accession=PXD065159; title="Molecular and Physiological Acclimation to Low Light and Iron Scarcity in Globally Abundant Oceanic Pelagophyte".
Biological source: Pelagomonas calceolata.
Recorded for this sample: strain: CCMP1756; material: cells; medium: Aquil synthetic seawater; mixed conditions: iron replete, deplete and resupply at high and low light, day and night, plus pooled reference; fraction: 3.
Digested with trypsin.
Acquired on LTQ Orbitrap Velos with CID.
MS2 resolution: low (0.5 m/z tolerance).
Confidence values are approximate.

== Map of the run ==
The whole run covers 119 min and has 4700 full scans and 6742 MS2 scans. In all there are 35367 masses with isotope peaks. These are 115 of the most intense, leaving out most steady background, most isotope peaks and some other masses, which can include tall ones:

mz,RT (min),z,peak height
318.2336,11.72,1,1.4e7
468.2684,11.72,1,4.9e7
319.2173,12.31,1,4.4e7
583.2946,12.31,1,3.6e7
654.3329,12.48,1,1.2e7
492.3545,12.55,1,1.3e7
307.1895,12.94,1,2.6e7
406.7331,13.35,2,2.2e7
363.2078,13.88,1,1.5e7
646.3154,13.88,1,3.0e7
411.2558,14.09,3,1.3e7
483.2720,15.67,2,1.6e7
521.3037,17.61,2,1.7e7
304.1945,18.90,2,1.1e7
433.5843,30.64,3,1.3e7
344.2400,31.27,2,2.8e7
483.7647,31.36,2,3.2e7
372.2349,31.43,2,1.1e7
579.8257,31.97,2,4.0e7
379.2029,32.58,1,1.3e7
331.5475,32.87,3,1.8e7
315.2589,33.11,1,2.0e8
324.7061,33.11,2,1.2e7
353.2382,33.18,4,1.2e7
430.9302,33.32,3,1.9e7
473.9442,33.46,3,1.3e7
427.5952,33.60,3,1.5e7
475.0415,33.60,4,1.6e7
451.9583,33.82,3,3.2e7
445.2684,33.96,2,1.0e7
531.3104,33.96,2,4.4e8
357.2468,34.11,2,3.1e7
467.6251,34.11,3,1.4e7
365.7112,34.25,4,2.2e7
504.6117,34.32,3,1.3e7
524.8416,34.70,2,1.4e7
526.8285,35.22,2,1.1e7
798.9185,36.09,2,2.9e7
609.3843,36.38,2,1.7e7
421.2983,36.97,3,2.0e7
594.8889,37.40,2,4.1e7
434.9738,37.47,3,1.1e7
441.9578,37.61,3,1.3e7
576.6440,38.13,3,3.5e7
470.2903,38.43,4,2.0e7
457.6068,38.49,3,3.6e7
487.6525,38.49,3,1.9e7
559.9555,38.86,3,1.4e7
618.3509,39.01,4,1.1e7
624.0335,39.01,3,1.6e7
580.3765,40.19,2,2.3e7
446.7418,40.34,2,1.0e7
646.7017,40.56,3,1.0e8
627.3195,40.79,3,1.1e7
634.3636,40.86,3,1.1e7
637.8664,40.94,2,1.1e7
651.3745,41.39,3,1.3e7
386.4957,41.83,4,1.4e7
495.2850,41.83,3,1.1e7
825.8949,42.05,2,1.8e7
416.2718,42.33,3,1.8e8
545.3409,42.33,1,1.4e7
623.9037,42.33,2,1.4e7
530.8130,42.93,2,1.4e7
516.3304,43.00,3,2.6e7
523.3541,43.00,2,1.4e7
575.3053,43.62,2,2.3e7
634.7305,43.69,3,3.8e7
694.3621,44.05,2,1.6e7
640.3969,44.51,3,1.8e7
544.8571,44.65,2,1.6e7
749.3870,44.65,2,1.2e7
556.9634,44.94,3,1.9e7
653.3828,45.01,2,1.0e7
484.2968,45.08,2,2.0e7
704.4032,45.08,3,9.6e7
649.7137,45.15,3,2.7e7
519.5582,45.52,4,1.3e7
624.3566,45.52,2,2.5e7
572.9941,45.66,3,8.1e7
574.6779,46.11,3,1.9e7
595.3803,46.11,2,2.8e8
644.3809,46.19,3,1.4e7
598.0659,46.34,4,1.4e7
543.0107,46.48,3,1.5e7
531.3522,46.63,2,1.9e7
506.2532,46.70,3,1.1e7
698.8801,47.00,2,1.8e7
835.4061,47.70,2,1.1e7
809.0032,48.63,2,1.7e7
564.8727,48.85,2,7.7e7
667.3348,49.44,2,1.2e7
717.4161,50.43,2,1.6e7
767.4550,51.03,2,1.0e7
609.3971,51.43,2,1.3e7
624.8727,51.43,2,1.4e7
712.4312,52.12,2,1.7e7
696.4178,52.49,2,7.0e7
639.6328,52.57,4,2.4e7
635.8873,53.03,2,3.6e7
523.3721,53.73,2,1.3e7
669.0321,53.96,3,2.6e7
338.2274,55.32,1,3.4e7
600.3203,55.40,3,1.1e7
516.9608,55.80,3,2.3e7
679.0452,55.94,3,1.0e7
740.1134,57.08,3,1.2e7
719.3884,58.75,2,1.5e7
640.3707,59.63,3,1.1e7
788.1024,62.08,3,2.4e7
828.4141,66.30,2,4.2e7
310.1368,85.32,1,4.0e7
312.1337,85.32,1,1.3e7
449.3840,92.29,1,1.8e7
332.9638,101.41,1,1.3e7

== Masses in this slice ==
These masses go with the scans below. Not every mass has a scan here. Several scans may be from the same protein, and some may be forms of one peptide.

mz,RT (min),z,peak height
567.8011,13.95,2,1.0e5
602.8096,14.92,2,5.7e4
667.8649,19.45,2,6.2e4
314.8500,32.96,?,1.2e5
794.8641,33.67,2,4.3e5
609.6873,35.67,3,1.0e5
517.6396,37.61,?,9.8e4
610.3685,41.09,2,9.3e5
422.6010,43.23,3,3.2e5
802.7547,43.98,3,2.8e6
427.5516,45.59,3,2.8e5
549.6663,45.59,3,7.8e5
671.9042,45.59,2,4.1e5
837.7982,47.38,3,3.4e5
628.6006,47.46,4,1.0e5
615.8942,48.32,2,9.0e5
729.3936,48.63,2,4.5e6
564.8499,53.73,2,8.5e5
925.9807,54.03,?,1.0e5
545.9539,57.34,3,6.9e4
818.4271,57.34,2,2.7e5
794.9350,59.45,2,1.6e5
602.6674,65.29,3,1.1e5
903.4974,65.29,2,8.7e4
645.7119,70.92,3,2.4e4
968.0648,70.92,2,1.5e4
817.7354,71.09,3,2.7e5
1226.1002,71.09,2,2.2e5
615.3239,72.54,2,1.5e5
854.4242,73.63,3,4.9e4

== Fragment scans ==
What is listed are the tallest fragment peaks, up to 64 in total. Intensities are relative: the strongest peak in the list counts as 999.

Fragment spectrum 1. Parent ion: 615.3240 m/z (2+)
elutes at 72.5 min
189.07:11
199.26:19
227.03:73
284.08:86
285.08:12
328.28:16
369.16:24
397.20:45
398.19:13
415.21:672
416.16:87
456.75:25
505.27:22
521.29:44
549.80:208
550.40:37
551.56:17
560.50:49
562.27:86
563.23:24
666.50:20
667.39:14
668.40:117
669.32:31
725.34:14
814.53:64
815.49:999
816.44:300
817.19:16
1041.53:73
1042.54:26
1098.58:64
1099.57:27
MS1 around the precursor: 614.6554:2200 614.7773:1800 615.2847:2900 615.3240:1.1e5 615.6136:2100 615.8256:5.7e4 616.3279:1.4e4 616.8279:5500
Interpretation: (+229.16)-AGFYFPEGI
Match confidence: confident
Marked peaks:
189.07  y2
415.21  y4
562.27  y5
725.34  y6
505.27  b3
668.40  b4
815.49  b5
1041.53  b7
1098.58  b8
397.20  y4-H2O
398.19  y4-H2O+i
416.16  y4+i
563.23  y5+i
669.32  b4+i
816.44  b5+i
1042.54  b7+i
1099.57  b8+i

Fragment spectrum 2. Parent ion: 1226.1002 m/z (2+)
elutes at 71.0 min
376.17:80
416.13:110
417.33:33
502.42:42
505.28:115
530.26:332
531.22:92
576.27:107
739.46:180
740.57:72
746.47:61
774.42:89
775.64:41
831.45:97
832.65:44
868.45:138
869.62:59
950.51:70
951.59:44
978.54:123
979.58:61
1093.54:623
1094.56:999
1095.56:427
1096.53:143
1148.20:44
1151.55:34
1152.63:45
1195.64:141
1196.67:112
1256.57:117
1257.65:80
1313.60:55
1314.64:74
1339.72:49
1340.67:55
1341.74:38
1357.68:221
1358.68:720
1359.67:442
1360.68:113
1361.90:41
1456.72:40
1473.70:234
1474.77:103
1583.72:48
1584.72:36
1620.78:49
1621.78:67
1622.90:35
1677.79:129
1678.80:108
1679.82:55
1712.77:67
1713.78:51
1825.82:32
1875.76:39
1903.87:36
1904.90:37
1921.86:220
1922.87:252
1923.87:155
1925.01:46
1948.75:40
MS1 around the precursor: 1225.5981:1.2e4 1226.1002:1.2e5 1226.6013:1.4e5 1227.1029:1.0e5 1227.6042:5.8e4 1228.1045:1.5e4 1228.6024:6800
Interpretation: (+229.16)-WNPFGFDYTPEEYAEK(+229.16)
Match confidence: confident
Marked peaks:
376.17  y1
505.28  y2
576.27  y3
739.46  y4
868.45  y5
1094.56  y7
1195.64  y8
1358.68  y9
1473.70  y10
1620.78  y11
1677.79  y12
1921.86  y14
416.13  b1
530.26  b2
774.42  b4
831.45  b5
978.54  b6
1093.54  b7
1256.57  b8
1357.68  b9
1583.72  b11
1712.77  b12
1875.76  b13
1456.72  y10-NH3
1903.87  y14-H2O
1339.72  b9-H2O
502.42  a2
746.47  a4
950.51  a6
531.22  b2+i
740.57  y4+i
832.65  b5+i
869.62  y5+i
1095.56  y7+i
1196.67  y8+i
1257.65  b8+i
1359.67  y9+i
1474.77  y10+i
1584.72  b11+i
1678.80  y12+i
1713.78  b12+i
1922.87  y14+i

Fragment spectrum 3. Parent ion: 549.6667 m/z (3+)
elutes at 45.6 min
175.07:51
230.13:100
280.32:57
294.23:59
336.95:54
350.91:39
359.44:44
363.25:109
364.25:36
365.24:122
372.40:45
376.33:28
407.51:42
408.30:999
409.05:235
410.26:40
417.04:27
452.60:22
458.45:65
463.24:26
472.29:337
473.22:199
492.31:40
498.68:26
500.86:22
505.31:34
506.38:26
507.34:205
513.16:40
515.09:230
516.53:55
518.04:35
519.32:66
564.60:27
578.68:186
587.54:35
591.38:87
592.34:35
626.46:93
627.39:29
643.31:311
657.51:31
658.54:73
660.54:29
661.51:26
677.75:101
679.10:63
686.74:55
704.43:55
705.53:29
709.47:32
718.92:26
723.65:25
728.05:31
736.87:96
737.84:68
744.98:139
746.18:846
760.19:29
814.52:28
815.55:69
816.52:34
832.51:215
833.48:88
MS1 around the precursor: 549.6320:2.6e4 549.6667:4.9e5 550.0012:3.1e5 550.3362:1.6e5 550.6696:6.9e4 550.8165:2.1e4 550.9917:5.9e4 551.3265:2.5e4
Interpretation: (+229.16)-K(+229.16)IDQIVESTR
Match confidence: confident
Marked peaks:
175.07  y1
363.25  y3
492.31  y4
591.38  y5
704.43  y6
832.51  y7
587.54  b1
815.55  b3
408.30  b3^2
472.29  b4^2
578.68  b6^2
643.31  b7^2
736.87  b9^2
677.75  b8-H2O^2
364.25  y3+i
592.34  y5+i
705.53  y6+i
816.52  b3+i
833.48  y7+i

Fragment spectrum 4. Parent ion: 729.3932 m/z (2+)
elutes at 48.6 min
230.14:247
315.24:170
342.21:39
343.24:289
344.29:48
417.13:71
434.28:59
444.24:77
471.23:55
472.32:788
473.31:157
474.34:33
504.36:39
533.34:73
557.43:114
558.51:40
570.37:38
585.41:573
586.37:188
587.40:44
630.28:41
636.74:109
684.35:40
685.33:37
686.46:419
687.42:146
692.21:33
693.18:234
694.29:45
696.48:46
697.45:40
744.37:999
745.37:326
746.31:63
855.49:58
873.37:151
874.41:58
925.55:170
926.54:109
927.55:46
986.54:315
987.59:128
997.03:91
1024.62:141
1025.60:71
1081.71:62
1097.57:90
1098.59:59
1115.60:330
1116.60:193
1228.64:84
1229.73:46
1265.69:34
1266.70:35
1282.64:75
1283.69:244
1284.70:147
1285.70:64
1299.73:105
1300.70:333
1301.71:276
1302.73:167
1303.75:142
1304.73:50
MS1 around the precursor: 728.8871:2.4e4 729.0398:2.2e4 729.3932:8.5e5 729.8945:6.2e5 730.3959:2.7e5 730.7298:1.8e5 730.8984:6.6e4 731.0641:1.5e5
Interpretation: (+229.16)-IELEPNVGSDR
Match confidence: confident
Marked peaks:
434.28  y4
533.34  y5
744.37  y7
873.37  y8
986.54  y9
1115.60  y10
343.24  b1
472.32  b2
585.41  b3
925.55  b6
1024.62  b7
1081.71  b8
1283.69  b10
417.13  y4-NH3
630.28  y6-NH3
855.49  y8-H2O
1097.57  y10-H2O
696.48  b4-H2O
1265.69  b10-H2O
1266.70  b10-NH3
315.24  a1
444.24  a2
557.43  a3
686.46  a4
473.31  b2+i
586.37  b3+i
745.37  y7+i
874.41  y8+i
926.54  b6+i
987.59  y9+i
1025.60  b7+i
1116.60  y10+i
1284.70  b10+i

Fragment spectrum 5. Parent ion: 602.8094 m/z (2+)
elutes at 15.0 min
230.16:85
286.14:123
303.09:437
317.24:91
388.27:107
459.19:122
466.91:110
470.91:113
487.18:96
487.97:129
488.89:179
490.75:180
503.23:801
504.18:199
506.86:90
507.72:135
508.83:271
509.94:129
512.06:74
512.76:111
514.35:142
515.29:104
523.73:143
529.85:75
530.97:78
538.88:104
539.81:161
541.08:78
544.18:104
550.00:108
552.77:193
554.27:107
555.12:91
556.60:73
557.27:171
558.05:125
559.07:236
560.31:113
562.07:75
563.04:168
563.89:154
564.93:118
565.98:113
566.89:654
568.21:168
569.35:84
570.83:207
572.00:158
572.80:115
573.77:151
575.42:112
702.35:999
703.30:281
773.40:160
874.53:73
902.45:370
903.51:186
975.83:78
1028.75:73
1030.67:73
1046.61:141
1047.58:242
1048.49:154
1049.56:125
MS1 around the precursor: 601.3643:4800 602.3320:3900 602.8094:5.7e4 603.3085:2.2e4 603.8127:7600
Interpretation: (+229.16)-SAAQDAEQR
Match confidence: confident
Marked peaks:
303.09  y2
503.23  y4
317.24  b1
388.27  b2
459.19  b3
702.35  b5
773.40  b6
902.45  b7
1030.67  b8
286.14  y2-NH3
874.53  a7
504.18  y4+i
703.30  b5+i
903.51  b7+i

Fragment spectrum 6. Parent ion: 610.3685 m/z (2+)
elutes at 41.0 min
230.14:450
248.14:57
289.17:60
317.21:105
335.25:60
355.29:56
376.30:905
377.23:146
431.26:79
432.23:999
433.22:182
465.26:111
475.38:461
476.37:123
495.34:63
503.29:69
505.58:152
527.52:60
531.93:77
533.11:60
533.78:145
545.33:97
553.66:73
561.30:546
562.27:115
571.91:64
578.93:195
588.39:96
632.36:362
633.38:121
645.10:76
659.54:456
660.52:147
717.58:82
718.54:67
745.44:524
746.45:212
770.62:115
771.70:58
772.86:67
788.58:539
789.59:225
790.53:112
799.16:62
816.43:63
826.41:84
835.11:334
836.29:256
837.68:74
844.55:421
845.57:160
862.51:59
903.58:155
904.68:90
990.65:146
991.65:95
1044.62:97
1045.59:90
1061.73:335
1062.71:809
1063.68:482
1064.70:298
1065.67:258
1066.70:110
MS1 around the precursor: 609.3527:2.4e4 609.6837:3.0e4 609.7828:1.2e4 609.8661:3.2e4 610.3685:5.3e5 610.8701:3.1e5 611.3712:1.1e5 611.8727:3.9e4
Interpretation: (+229.16)-SDEALVK(+229.16)
Match confidence: confident
Marked peaks:
376.30  y1
475.38  y2
588.39  y3
659.54  y4
788.58  y5
903.58  y6
317.21  b1
432.23  b2
561.30  b3
632.36  b4
745.44  b5
844.55  b6
826.41  b6-H2O
289.17  a1
816.43  a6
377.23  y1+i
433.22  b2+i
476.37  y2+i
562.27  b3+i
633.38  b4+i
660.52  y4+i
746.45  b5+i
789.59  y5+i
845.57  b6+i
904.68  y6+i

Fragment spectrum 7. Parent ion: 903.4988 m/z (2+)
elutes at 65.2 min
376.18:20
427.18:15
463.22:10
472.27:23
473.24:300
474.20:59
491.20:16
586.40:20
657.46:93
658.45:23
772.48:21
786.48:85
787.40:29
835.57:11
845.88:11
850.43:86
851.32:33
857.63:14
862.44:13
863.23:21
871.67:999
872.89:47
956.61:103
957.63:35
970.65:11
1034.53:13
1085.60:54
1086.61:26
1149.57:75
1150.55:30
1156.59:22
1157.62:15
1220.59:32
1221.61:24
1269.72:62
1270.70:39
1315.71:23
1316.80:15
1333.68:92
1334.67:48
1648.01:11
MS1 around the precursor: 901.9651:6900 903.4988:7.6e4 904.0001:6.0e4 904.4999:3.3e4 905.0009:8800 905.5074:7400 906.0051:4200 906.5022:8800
Interpretation: (+229.16)-M(+15.99)NPFDALDAIPK(+229.16)
Match confidence: confident
Marked peaks:
586.40  y3
657.46  y4
772.48  y5
956.61  y7
850.43  b5
1034.53  b7
1149.57  b8
1220.59  b9
1333.68  b10
463.22  a2
473.24  y2 or b2-H2O
851.32  b5+i
957.63  y7+i
1150.55  b8+i
1221.61  b9+i
1334.67  b10+i

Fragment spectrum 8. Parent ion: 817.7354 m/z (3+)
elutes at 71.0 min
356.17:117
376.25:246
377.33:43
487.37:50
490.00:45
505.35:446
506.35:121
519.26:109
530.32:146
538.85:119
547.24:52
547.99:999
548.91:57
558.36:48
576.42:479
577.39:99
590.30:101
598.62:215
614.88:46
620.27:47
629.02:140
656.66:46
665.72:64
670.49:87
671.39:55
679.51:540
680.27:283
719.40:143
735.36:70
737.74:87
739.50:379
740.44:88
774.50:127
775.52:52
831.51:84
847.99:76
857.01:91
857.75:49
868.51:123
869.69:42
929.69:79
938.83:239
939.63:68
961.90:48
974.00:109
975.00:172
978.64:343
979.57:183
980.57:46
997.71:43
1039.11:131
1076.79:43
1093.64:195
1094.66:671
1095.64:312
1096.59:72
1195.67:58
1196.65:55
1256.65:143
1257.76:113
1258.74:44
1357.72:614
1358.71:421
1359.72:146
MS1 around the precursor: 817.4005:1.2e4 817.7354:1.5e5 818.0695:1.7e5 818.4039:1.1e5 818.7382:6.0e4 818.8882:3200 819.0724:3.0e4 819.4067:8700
The same neutral mass as scan 2, in a different charge state and at about the same time. Shared peaks include scan 2's b9, y1, y2, y3, y4, y5, y7 and y8.
Interpretation: (+229.16)-WNPFGFDYTPEEYAEK(+229.16)
Match confidence: confident
Marked peaks:
376.25  y1
505.35  y2
576.42  y3
739.50  y4
868.51  y5
997.71  y6
1094.66  y7
547.99  y7^2
1195.67  y8
598.62  y8^2
737.74  y10^2
530.32  b2
774.50  b4
831.51  b5
978.64  b6
1093.64  b7
1256.65  b8
629.02  b8^2
1357.72  b9
679.51  b9^2
857.01  b12^2
938.83  b13^2
974.00  b14^2
487.37  y2-H2O
558.36  y3-H2O
670.49  b9-H2O^2
847.99  b12-H2O^2
929.69  b13-H2O^2
377.33  y1+i
506.35  y2+i
577.39  y3+i
740.44  y4+i
775.52  b4+i
869.69  y5+i
1095.64  y7+i
1196.65  y8+i
1257.76  b8+i

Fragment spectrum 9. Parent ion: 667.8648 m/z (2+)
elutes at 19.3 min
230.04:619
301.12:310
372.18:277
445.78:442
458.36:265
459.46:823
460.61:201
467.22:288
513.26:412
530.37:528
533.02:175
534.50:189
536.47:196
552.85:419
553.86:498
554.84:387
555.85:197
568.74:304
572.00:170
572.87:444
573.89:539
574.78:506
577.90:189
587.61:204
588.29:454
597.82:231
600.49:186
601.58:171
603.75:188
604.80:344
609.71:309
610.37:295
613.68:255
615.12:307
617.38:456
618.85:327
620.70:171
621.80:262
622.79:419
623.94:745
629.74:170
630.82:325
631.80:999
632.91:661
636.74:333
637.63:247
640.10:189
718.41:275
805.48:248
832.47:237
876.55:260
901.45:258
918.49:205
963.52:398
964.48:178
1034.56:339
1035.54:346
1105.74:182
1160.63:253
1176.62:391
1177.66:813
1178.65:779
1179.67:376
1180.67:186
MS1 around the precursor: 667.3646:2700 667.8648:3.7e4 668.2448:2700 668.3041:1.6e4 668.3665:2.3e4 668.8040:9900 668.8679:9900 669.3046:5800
Interpretation: (+229.16)-AASASTNTQVR
Match confidence: confident
Marked peaks:
617.38  y5
805.48  y7
876.55  y8
963.52  y9
1034.56  y10
301.12  b1
372.18  b2
530.37  b4
832.47  b7
1160.63  b10
718.41  y6 or b6
964.48  y9+i

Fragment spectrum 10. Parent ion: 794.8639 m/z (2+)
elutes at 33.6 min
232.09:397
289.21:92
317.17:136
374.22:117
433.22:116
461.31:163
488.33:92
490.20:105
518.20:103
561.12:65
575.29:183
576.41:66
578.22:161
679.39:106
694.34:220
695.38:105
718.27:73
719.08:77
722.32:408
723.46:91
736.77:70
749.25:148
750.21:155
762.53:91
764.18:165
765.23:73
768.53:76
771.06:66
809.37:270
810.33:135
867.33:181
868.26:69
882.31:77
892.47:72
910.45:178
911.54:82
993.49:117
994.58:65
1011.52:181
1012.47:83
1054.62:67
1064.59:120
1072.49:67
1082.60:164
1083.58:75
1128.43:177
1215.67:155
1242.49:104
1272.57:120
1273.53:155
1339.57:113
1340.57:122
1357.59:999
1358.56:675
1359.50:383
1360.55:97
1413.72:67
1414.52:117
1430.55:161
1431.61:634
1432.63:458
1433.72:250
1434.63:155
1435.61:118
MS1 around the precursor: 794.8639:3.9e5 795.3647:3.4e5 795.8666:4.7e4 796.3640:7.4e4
Interpretation: (+229.16)-SGSGGFSTTAC(+57.02)DGR
Match confidence: confident
Marked peaks:
232.09  y2
578.22  y5
679.39  y6
867.33  y8
1128.43  y11
1272.57  y13
317.17  b1
374.22  b2
461.31  b3
518.20  b4
575.29  b5
722.32  b6
809.37  b7
910.45  b8
1011.52  b9
1082.60  b10
1242.49  b11
1357.59  b12
1414.52  b13
561.12  y5-NH3
892.47  b8-H2O
993.49  b9-H2O
1064.59  b10-H2O
1339.57  b12-H2O
289.21  a1
433.22  a3
694.34  a6
1054.62  a10
490.20  y4-NH3 or a4
576.41  b5+i
723.46  b6+i
810.33  b7+i
868.26  y8+i
911.54  b8+i
994.58  b9-H2O+i
1012.47  b9+i
1083.58  b10+i
1358.56  b12+i

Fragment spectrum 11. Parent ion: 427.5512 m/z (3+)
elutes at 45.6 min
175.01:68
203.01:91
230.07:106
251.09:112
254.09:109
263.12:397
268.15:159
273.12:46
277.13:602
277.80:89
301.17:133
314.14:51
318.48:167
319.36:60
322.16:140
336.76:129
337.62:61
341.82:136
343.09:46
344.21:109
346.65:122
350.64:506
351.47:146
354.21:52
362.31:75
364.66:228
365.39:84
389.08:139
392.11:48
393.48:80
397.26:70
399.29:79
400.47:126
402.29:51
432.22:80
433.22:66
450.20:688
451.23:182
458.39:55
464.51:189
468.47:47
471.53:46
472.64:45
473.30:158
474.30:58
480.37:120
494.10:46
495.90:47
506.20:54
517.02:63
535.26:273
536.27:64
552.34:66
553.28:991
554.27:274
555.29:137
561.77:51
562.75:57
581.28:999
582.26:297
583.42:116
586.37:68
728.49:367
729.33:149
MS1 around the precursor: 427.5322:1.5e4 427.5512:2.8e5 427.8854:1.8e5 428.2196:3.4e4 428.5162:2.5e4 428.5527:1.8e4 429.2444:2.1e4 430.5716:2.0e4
Interpretation: (+229.16)-ADHFMQFR
Match confidence: confident
Marked peaks:
175.01  y1
322.16  y2
450.20  y3
581.28  y4
728.49  y5
364.66  y5^2
301.17  b1
553.28  b3
277.13  b3^2
350.64  b4^2
480.37  b6^2
432.22  y3-H2O
535.26  b3-H2O
341.82  b4-H2O^2
273.12  a1
451.23  y3+i
536.27  b3-H2O+i
554.27  b3+i
582.26  y4+i
729.33  y5+i

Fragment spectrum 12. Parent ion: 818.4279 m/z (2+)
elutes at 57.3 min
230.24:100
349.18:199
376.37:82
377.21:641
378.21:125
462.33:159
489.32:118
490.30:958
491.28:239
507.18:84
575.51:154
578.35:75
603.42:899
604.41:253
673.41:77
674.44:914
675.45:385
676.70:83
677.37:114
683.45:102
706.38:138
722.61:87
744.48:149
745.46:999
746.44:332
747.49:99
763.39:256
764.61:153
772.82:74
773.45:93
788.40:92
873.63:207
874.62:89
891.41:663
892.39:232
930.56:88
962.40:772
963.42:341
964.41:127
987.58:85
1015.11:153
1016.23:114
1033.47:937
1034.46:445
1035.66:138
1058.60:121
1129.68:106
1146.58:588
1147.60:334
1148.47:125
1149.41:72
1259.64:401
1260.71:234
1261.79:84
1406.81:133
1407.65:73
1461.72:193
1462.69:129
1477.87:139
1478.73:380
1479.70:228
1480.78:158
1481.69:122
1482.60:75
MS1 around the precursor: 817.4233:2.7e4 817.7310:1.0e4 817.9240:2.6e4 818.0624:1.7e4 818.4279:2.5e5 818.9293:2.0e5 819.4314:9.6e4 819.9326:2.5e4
Interpretation: (+229.16)-FLLAAAGGGAAGC(+57.02)DR
Match confidence: confident
Marked peaks:
507.18  y4
578.35  y5
706.38  y7
763.39  y8
891.41  y10
962.40  y11
1033.47  y12
1146.58  y13
1259.64  y14
377.21  b1
490.30  b2
603.42  b3
674.44  b4
745.46  b5
873.63  b7
930.56  b8
987.58  b9
1058.60  b10
1129.68  b11
1461.72  b14
349.18  a1
462.33  a2
575.51  a3
378.21  b1+i
491.28  b2+i
604.41  b3+i
675.45  b4+i
746.44  b5+i
874.62  b7+i
892.39  y10+i
963.42  y11+i
1034.46  y12+i
1147.60  y13+i
1260.71  y14+i
1462.69  b14+i

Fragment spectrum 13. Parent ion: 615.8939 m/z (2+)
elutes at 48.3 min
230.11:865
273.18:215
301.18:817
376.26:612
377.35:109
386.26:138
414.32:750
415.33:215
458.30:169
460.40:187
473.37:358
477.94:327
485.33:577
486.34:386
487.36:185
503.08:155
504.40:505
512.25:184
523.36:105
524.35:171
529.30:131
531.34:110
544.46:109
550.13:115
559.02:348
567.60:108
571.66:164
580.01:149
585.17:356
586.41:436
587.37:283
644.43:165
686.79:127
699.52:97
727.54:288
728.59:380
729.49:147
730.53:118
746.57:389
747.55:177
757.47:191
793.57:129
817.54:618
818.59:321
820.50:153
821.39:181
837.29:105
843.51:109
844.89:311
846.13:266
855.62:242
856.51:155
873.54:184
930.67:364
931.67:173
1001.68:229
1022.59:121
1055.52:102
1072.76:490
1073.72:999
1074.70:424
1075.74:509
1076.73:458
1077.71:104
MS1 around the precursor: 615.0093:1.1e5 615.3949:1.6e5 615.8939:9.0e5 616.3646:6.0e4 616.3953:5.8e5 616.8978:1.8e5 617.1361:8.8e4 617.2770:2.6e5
Interpretation: (+229.16)-ALAELQK(+229.16)
Match confidence: leaning
Marked peaks:
376.26  y1
504.40  y2
746.57  y4
817.54  y5
930.67  y6
301.18  b1
414.32  b2
485.33  b3
727.54  b5
855.62  b6
273.18  a1
386.26  a2
699.52  a5
377.35  y1+i
415.33  b2+i
747.55  y4+i
818.59  y5+i
856.51  b6+i
931.67  y6+i

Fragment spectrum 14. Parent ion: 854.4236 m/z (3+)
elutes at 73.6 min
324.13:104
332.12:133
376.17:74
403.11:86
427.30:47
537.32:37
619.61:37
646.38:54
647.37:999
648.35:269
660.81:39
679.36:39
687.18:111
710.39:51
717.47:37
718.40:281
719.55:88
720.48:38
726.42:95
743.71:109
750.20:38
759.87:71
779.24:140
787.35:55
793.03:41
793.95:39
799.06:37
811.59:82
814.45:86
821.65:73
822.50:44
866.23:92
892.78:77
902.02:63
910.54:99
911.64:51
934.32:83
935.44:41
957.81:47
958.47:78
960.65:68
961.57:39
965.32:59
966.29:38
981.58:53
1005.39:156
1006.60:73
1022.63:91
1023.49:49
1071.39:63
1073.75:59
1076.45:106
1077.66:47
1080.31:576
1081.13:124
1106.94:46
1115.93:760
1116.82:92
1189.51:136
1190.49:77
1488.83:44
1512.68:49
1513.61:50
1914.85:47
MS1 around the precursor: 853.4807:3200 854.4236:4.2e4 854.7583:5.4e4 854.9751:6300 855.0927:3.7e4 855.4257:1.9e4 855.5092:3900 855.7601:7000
Interpretation: (+42.01)-AAFADDDDAAAIDAILNQAPSSK(+229.16)
Match confidence: confident
Marked peaks:
376.17  y1
647.37  y4
324.13  y4^2
718.40  y5
960.65  y7
537.32  y8^2
687.18  y11^2
743.71  y12^2
779.24  y13^2
814.45  y14^2
1022.63  y18^2
1080.31  y19^2
1115.93  y20^2
332.12  b3
403.11  b4
934.32  b9
1005.39  b10
1076.45  b11
1189.51  b12
1914.85  b19
679.36  b14-H2O^2
648.35  y4+i
719.55  y5+i
935.44  b9+i
961.57  y7+i
1190.49  b12+i

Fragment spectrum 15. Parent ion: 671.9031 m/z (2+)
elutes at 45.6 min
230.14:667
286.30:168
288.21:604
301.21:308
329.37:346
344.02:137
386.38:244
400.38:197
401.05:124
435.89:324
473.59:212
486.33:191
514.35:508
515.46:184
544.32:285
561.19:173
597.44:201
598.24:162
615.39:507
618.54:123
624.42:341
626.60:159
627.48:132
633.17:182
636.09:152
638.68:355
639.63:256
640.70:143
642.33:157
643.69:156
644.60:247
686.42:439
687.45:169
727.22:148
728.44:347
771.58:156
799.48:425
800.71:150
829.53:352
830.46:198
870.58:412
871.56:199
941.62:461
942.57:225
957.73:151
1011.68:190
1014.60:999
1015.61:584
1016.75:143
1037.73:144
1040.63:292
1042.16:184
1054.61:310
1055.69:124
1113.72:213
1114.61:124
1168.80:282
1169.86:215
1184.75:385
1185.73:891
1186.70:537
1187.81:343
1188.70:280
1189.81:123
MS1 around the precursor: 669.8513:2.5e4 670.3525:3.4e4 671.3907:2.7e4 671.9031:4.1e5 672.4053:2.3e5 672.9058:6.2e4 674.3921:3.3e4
Interpretation: (+229.16)-VGQTALAAVQR
Match confidence: confident
Marked peaks:
544.32  y5
728.44  y7
829.53  y8
1014.60  y10
386.38  b2
514.35  b3
615.39  b4
686.42  b5
799.48  b6
870.58  b7
941.62  b8
1040.63  b9
1168.80  b10
597.44  b4-H2O
301.21  a1
486.33  a3
329.37  y6^2 or b1
515.46  b3+i
687.45  b5+i
830.46  y8+i
871.56  b7+i
942.57  b8+i
1015.61  y10+i
1169.86  b10+i

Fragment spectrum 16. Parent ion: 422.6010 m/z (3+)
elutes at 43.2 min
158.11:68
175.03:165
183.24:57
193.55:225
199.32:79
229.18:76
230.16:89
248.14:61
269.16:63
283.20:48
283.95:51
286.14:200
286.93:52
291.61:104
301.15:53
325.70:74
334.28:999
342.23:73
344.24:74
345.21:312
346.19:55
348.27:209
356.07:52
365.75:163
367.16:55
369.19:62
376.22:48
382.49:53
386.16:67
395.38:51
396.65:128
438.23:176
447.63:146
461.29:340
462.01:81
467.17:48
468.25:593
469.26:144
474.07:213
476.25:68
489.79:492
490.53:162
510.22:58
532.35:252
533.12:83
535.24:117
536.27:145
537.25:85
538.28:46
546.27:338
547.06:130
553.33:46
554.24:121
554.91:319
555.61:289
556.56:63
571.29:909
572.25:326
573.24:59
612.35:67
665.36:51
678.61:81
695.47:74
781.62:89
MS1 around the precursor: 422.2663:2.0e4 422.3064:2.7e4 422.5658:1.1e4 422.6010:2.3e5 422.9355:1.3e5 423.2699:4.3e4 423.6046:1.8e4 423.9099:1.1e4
Interpretation: (+229.16)-RVPIPEGLR
Match confidence: confident
Marked peaks:
175.03  y1
345.21  y3
474.07  y4
571.29  y5
286.14  y5^2
386.16  b1
193.55  b1^2
291.61  b3^2
695.47  b4
348.27  b4^2
396.65  b5^2
461.29  b6^2
489.79  b7^2
546.27  b8^2
468.25  b2-NH3
554.24  a3 or y5-NH3
469.26  b2-NH3+i
572.25  y5+i

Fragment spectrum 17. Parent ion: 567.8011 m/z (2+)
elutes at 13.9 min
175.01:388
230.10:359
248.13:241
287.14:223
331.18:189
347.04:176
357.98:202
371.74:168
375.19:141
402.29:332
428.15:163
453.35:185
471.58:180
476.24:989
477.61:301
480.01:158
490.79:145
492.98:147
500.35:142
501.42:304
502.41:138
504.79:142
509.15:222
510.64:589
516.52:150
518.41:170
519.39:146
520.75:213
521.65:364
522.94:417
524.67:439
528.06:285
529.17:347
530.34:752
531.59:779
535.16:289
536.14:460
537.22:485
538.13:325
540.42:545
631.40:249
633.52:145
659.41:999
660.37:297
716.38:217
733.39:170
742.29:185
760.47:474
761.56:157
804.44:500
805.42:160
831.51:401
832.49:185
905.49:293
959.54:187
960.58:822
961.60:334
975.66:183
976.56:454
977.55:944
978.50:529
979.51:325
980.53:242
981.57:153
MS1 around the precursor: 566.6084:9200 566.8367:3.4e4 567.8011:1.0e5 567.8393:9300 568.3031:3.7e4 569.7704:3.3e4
Interpretation: (+229.16)-TAQETAER
Match confidence: confident
Marked peaks:
375.19  y3
476.24  y4
733.39  y6
804.44  y7
331.18  b1
402.29  b2
530.34  b3
659.41  b4
760.47  b5
831.51  b6
960.58  b7
287.14  y2-NH3
716.38  y6-NH3
631.40  a4
660.37  b4+i
761.56  b5+i
805.42  y7+i
832.49  b6+i
961.60  b7+i

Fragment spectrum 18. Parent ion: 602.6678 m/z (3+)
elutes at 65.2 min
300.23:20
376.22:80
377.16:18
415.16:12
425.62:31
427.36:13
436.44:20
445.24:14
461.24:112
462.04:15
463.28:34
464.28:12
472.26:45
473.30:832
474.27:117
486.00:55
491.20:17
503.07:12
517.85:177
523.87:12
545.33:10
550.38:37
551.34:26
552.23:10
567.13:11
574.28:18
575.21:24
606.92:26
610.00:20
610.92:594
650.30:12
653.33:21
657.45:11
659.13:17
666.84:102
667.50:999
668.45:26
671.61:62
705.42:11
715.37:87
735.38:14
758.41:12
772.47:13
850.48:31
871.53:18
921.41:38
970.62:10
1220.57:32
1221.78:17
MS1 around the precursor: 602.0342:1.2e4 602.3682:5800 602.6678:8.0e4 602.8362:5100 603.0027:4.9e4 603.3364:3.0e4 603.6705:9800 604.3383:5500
Interpretation: (+229.16)-M(+15.99)NPFDALDAIPK(+229.16)
Match confidence: confident
Marked peaks:
376.22  y1
473.30  y2
610.00  y9^2
715.37  y11^2
850.48  b5
921.41  b6
461.24  b6^2
517.85  b7^2
575.21  b8^2
1220.57  b9
610.92  b9^2
667.50  b10^2
463.28  a2
474.27  y2+i

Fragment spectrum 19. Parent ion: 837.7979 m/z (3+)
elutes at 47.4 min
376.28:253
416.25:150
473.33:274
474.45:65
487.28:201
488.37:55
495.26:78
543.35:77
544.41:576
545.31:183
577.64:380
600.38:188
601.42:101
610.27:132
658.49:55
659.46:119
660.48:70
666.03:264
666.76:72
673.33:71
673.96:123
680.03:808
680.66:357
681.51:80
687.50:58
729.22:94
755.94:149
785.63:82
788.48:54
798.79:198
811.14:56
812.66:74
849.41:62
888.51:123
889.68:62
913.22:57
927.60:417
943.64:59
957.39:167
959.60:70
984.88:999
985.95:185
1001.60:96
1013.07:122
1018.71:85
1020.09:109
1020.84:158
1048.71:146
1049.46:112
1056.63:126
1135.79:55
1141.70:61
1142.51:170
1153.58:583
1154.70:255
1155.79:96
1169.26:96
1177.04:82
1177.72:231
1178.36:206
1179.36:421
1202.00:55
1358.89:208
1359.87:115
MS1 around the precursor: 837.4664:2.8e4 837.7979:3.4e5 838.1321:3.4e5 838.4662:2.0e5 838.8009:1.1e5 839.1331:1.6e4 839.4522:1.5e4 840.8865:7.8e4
Interpretation: (+229.16)-WALSEGQK(+229.16)PPAGGDDAPK(+229.16)
Match confidence: confident
Marked peaks:
376.28  y1
473.33  y2
544.41  y3
888.51  y7
959.60  y8
1056.63  y9
1153.58  y10
577.64  y10^2
755.94  y11^2
913.22  y14^2
1013.07  y16^2
1048.71  y17^2
416.25  b1
487.28  b2
600.38  b3
687.50  b4
1001.60  b7
1358.89  b8
680.03  b8^2
812.66  b11^2
984.88  b15^2
1020.09  b16^2
811.14  y12-H2O^2
788.48  a5
659.46  y4 or a4
474.45  y2+i
488.37  b2+i
545.31  y3+i
889.68  y7+i
1154.70  y10+i
1359.87  b8+i

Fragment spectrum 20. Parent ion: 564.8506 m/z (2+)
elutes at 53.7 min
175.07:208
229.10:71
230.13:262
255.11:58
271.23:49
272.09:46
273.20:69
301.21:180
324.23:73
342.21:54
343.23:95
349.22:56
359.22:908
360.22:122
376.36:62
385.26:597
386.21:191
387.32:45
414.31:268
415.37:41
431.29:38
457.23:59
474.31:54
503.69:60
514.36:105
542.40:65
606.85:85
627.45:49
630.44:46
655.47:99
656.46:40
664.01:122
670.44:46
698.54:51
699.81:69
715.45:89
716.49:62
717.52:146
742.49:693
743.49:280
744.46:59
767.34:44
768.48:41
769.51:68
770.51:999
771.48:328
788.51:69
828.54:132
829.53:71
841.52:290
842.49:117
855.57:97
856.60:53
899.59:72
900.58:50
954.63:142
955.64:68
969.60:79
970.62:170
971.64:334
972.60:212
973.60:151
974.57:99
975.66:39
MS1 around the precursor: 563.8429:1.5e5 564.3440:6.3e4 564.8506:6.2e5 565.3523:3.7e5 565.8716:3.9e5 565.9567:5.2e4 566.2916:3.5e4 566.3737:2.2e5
Interpretation: (+229.16)-ALQLDALR
Match confidence: fairly confident
Marked peaks:
175.07  y1
359.22  y3
474.31  y4
715.45  y6
828.54  y7
301.21  b1
414.31  b2
542.40  b3
655.47  b4
770.51  b5
841.52  b6
954.63  b7
271.23  y2-NH3
342.21  y3-NH3
457.23  y4-NH3
273.20  a1
514.36  a3
627.45  a4
742.49  a5
360.22  y3+i
415.37  b2+i
656.46  b4+i
771.48  b5+i
829.53  y7+i
842.49  b6+i
955.64  b7+i

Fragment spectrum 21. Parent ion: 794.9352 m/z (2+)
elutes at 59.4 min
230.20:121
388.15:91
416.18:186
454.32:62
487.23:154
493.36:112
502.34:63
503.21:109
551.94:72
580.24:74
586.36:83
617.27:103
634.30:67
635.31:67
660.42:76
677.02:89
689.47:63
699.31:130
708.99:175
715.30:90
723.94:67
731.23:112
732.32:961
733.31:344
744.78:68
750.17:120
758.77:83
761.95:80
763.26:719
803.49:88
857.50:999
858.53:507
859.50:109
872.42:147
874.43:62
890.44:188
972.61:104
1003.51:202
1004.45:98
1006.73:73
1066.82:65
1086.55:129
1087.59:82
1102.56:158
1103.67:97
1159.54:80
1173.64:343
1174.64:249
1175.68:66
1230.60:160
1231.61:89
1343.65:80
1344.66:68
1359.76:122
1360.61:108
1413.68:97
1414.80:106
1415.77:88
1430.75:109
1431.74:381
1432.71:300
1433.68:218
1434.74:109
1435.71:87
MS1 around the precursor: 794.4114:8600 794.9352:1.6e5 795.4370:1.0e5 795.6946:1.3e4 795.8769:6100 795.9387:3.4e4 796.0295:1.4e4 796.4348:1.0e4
Interpretation: (+229.16)-WSNDASLVGAIAR
Match confidence: confident
Marked peaks:
487.23  y5
586.36  y6
699.31  y7
857.50  y9
972.61  y10
1086.55  y11
1173.64  y12
416.18  b1
503.21  b2
617.27  b3
732.32  b4
803.49  b5
890.44  b6
1003.51  b7
1102.56  b8
1159.54  b9
1230.60  b10
1343.65  b11
1414.80  b12
715.30  b4-NH3
872.42  b6-H2O
388.15  a1
733.31  b4+i
858.53  y9+i
1004.45  b7+i
1087.59  y11+i
1103.67  b8+i
1174.64  y12+i
1231.61  b10+i
1344.66  b11+i
1415.77  b12+i

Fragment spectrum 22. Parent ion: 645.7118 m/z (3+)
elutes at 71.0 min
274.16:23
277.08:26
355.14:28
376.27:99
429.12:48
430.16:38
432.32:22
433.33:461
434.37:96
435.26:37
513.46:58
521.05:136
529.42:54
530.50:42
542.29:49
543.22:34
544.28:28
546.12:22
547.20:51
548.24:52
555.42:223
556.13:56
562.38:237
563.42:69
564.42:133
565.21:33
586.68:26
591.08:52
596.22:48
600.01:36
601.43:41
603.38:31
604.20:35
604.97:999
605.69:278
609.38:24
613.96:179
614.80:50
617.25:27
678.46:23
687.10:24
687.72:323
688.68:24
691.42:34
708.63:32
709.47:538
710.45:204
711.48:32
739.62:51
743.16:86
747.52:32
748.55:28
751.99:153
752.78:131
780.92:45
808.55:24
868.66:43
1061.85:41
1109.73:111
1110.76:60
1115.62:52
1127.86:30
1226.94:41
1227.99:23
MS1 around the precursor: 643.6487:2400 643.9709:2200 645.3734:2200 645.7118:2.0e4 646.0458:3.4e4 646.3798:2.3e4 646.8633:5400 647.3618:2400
Interpretation: (+229.16)-VALILEDGSVFEGK(+229.16)
Match confidence: confident
Marked peaks:
376.27  y1
433.33  y2
562.38  y3
709.47  y4
808.55  y5
513.46  b3
739.62  b5
868.66  b6
521.05  b8^2
564.42  b9^2
613.96  b10^2
687.72  b11^2
751.99  b12^2
691.42  y4-H2O
1109.73  b9-H2O
555.42  b9-H2O^2
604.97  b10-H2O^2
678.46  b11-H2O^2
743.16  b12-H2O^2
434.37  y2+i
563.42  y3+i
710.45  y4+i
1110.76  b9-H2O+i

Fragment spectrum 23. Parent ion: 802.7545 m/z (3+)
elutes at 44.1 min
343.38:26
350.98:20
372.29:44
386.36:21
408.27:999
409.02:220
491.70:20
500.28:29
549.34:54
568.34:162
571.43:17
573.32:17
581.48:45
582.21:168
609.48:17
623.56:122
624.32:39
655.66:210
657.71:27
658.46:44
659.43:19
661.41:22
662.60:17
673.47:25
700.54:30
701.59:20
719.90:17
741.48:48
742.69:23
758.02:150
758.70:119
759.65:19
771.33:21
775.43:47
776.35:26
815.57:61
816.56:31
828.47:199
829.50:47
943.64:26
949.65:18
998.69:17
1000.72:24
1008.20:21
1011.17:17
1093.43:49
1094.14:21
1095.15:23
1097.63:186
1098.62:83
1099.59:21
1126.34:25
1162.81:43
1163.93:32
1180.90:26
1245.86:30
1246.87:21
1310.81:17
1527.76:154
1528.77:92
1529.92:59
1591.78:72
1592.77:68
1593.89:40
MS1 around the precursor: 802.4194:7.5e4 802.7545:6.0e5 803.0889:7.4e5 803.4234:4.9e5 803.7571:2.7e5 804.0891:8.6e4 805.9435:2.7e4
Interpretation: (+229.16)-LK(+229.16)DPSYM(+15.99)PGDSGLGQGPGR
Match confidence: confident
Marked peaks:
386.36  y4
571.43  y6
741.48  y8
828.47  y9
943.64  y10
1097.63  y12
549.34  y12^2
1591.78  y16
343.38  b1
700.54  b2
350.98  b2^2
815.57  b3
408.27  b3^2
1162.81  b6
582.21  b6^2
655.66  b7^2
816.56  b3+i
829.50  y9+i
1098.62  y12+i
1163.93  b6+i
1592.77  y16+i

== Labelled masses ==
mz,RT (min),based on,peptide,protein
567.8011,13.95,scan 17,(+229.16)-TAQETAER,RING-type domain-containing protein (A0A7S4E614)
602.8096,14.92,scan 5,(+229.16)-SAAQDAEQR,RING-type domain-containing protein (A0A7S4E614)
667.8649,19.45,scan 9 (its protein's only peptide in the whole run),(+229.16)-AASASTNTQVR,Uncharacterized protein (A0A8J2SST1) (rests on one peptide)
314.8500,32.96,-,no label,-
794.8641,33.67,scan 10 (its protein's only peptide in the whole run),(+229.16)-SGSGGFSTTAC(+57.02)DGR,Arp2/3 complex 41 kDa subunit (A0A8J2SX42) (rests on one peptide)
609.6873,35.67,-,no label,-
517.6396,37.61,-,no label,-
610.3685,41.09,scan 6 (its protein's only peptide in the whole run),(+229.16)-SDEALVK(+229.16),histidinol-phosphate transaminase (A0A7S4E438) (rests on one peptide)
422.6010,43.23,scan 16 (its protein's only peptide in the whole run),(+229.16)-RVPIPEGLR,Homoserine kinase (A0A7S3ZYL2) (rests on one peptide)
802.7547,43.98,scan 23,(+229.16)-LK(+229.16)DPSYM(+15.99)PGDSGLGQGPGR,a variant or close relative of Plastid light harvesting protein (A0A6S8TQ14)
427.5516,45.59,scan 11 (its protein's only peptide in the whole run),(+229.16)-ADHFMQFR,Uncharacterized protein (A0A7S3ZNU8) (rests on one peptide)
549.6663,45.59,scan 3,(+229.16)-K(+229.16)IDQIVESTR,Aminopeptidase (A0A7S3ZN56)
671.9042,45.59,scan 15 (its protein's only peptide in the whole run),(+229.16)-VGQTALAAVQR,Uncharacterized protein (A0A8J2SIG5) (rests on one peptide)
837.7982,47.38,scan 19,(+229.16)-WALSEGQK(+229.16)PPAGGDDAPK(+229.16),AP2/ERF domain-containing protein (A0A8J2SY78)
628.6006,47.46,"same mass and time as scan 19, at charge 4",(+229.16)-WALSEGQK(+229.16)PPAGGDDAPK(+229.16),AP2/ERF domain-containing protein (A0A8J2SY78)
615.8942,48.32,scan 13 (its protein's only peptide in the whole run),(+229.16)-ALAELQK(+229.16) (uncertain),"Uncharacterized protein (A0A8J2WVF9), if the peptide is right (rests on one peptide)"
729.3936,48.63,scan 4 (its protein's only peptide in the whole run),(+229.16)-IELEPNVGSDR,RanBD1 domain-containing protein (A0A8J2T1Z3) (rests on one peptide)
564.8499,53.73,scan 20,(+229.16)-ALQLDALR,Aminopeptidase (A0A7S3ZN56)
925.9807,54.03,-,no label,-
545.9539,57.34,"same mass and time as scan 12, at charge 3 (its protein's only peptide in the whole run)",(+229.16)-FLLAAAGGGAAGC(+57.02)DR,Uncharacterized protein (A0A8J2S842) (rests on one peptide)
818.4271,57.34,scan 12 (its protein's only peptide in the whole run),(+229.16)-FLLAAAGGGAAGC(+57.02)DR,Uncharacterized protein (A0A8J2S842) (rests on one peptide)
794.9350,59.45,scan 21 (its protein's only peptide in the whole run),(+229.16)-WSNDASLVGAIAR,3-hydroxyisobutyryl-CoA hydrolase (A0A8J2WY56) (rests on one peptide)
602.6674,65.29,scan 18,(+229.16)-M(+15.99)NPFDALDAIPK(+229.16),a variant or close relative of Plastid light harvesting protein (A0A6S8TQ14)
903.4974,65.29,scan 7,(+229.16)-M(+15.99)NPFDALDAIPK(+229.16),a variant or close relative of Plastid light harvesting protein (A0A6S8TQ14)
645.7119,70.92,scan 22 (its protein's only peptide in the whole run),(+229.16)-VALILEDGSVFEGK(+229.16),Carbamoyl phosphate synthase arginine-specific large chain (A0A8J2SHG6) (rests on one peptide)
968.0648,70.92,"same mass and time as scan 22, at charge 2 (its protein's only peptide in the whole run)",(+229.16)-VALILEDGSVFEGK(+229.16),Carbamoyl phosphate synthase arginine-specific large chain (A0A8J2SHG6) (rests on one peptide)
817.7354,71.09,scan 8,(+229.16)-WNPFGFDYTPEEYAEK(+229.16),Plastid light harvesting protein (A0A6S8TQ14)
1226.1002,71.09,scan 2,(+229.16)-WNPFGFDYTPEEYAEK(+229.16),Plastid light harvesting protein (A0A6S8TQ14)
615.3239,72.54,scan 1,(+229.16)-AGFYFPEGI,Plastid light harvesting protein (A0A6S8TQ14)
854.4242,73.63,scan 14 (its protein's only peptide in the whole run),(+42.01)-AAFADDDDAAAIDAILNQAPSSK(+229.16),KYNU (rests on one peptide)

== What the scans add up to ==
- Scans 1, 2, 7, 8, 18 and 23: 4 peptides of Plastid light harvesting protein (PCAL00307_LOCUS8122, A0A6S8TQ14) or of its close relatives.
- Scans 3 and 20: 2 peptides of Aminopeptidase (PCAL00307_LOCUS4030, A0A7S3ZN56). These scans cover residues 384-391 and 862-871 of its 894 residues.
- Scans 5 and 17: 2 peptides of RING-type domain-containing protein (PCAL00307_LOCUS7176, A0A7S4E614). These scans cover residues 291-298 and 309-317 of its 477 residues.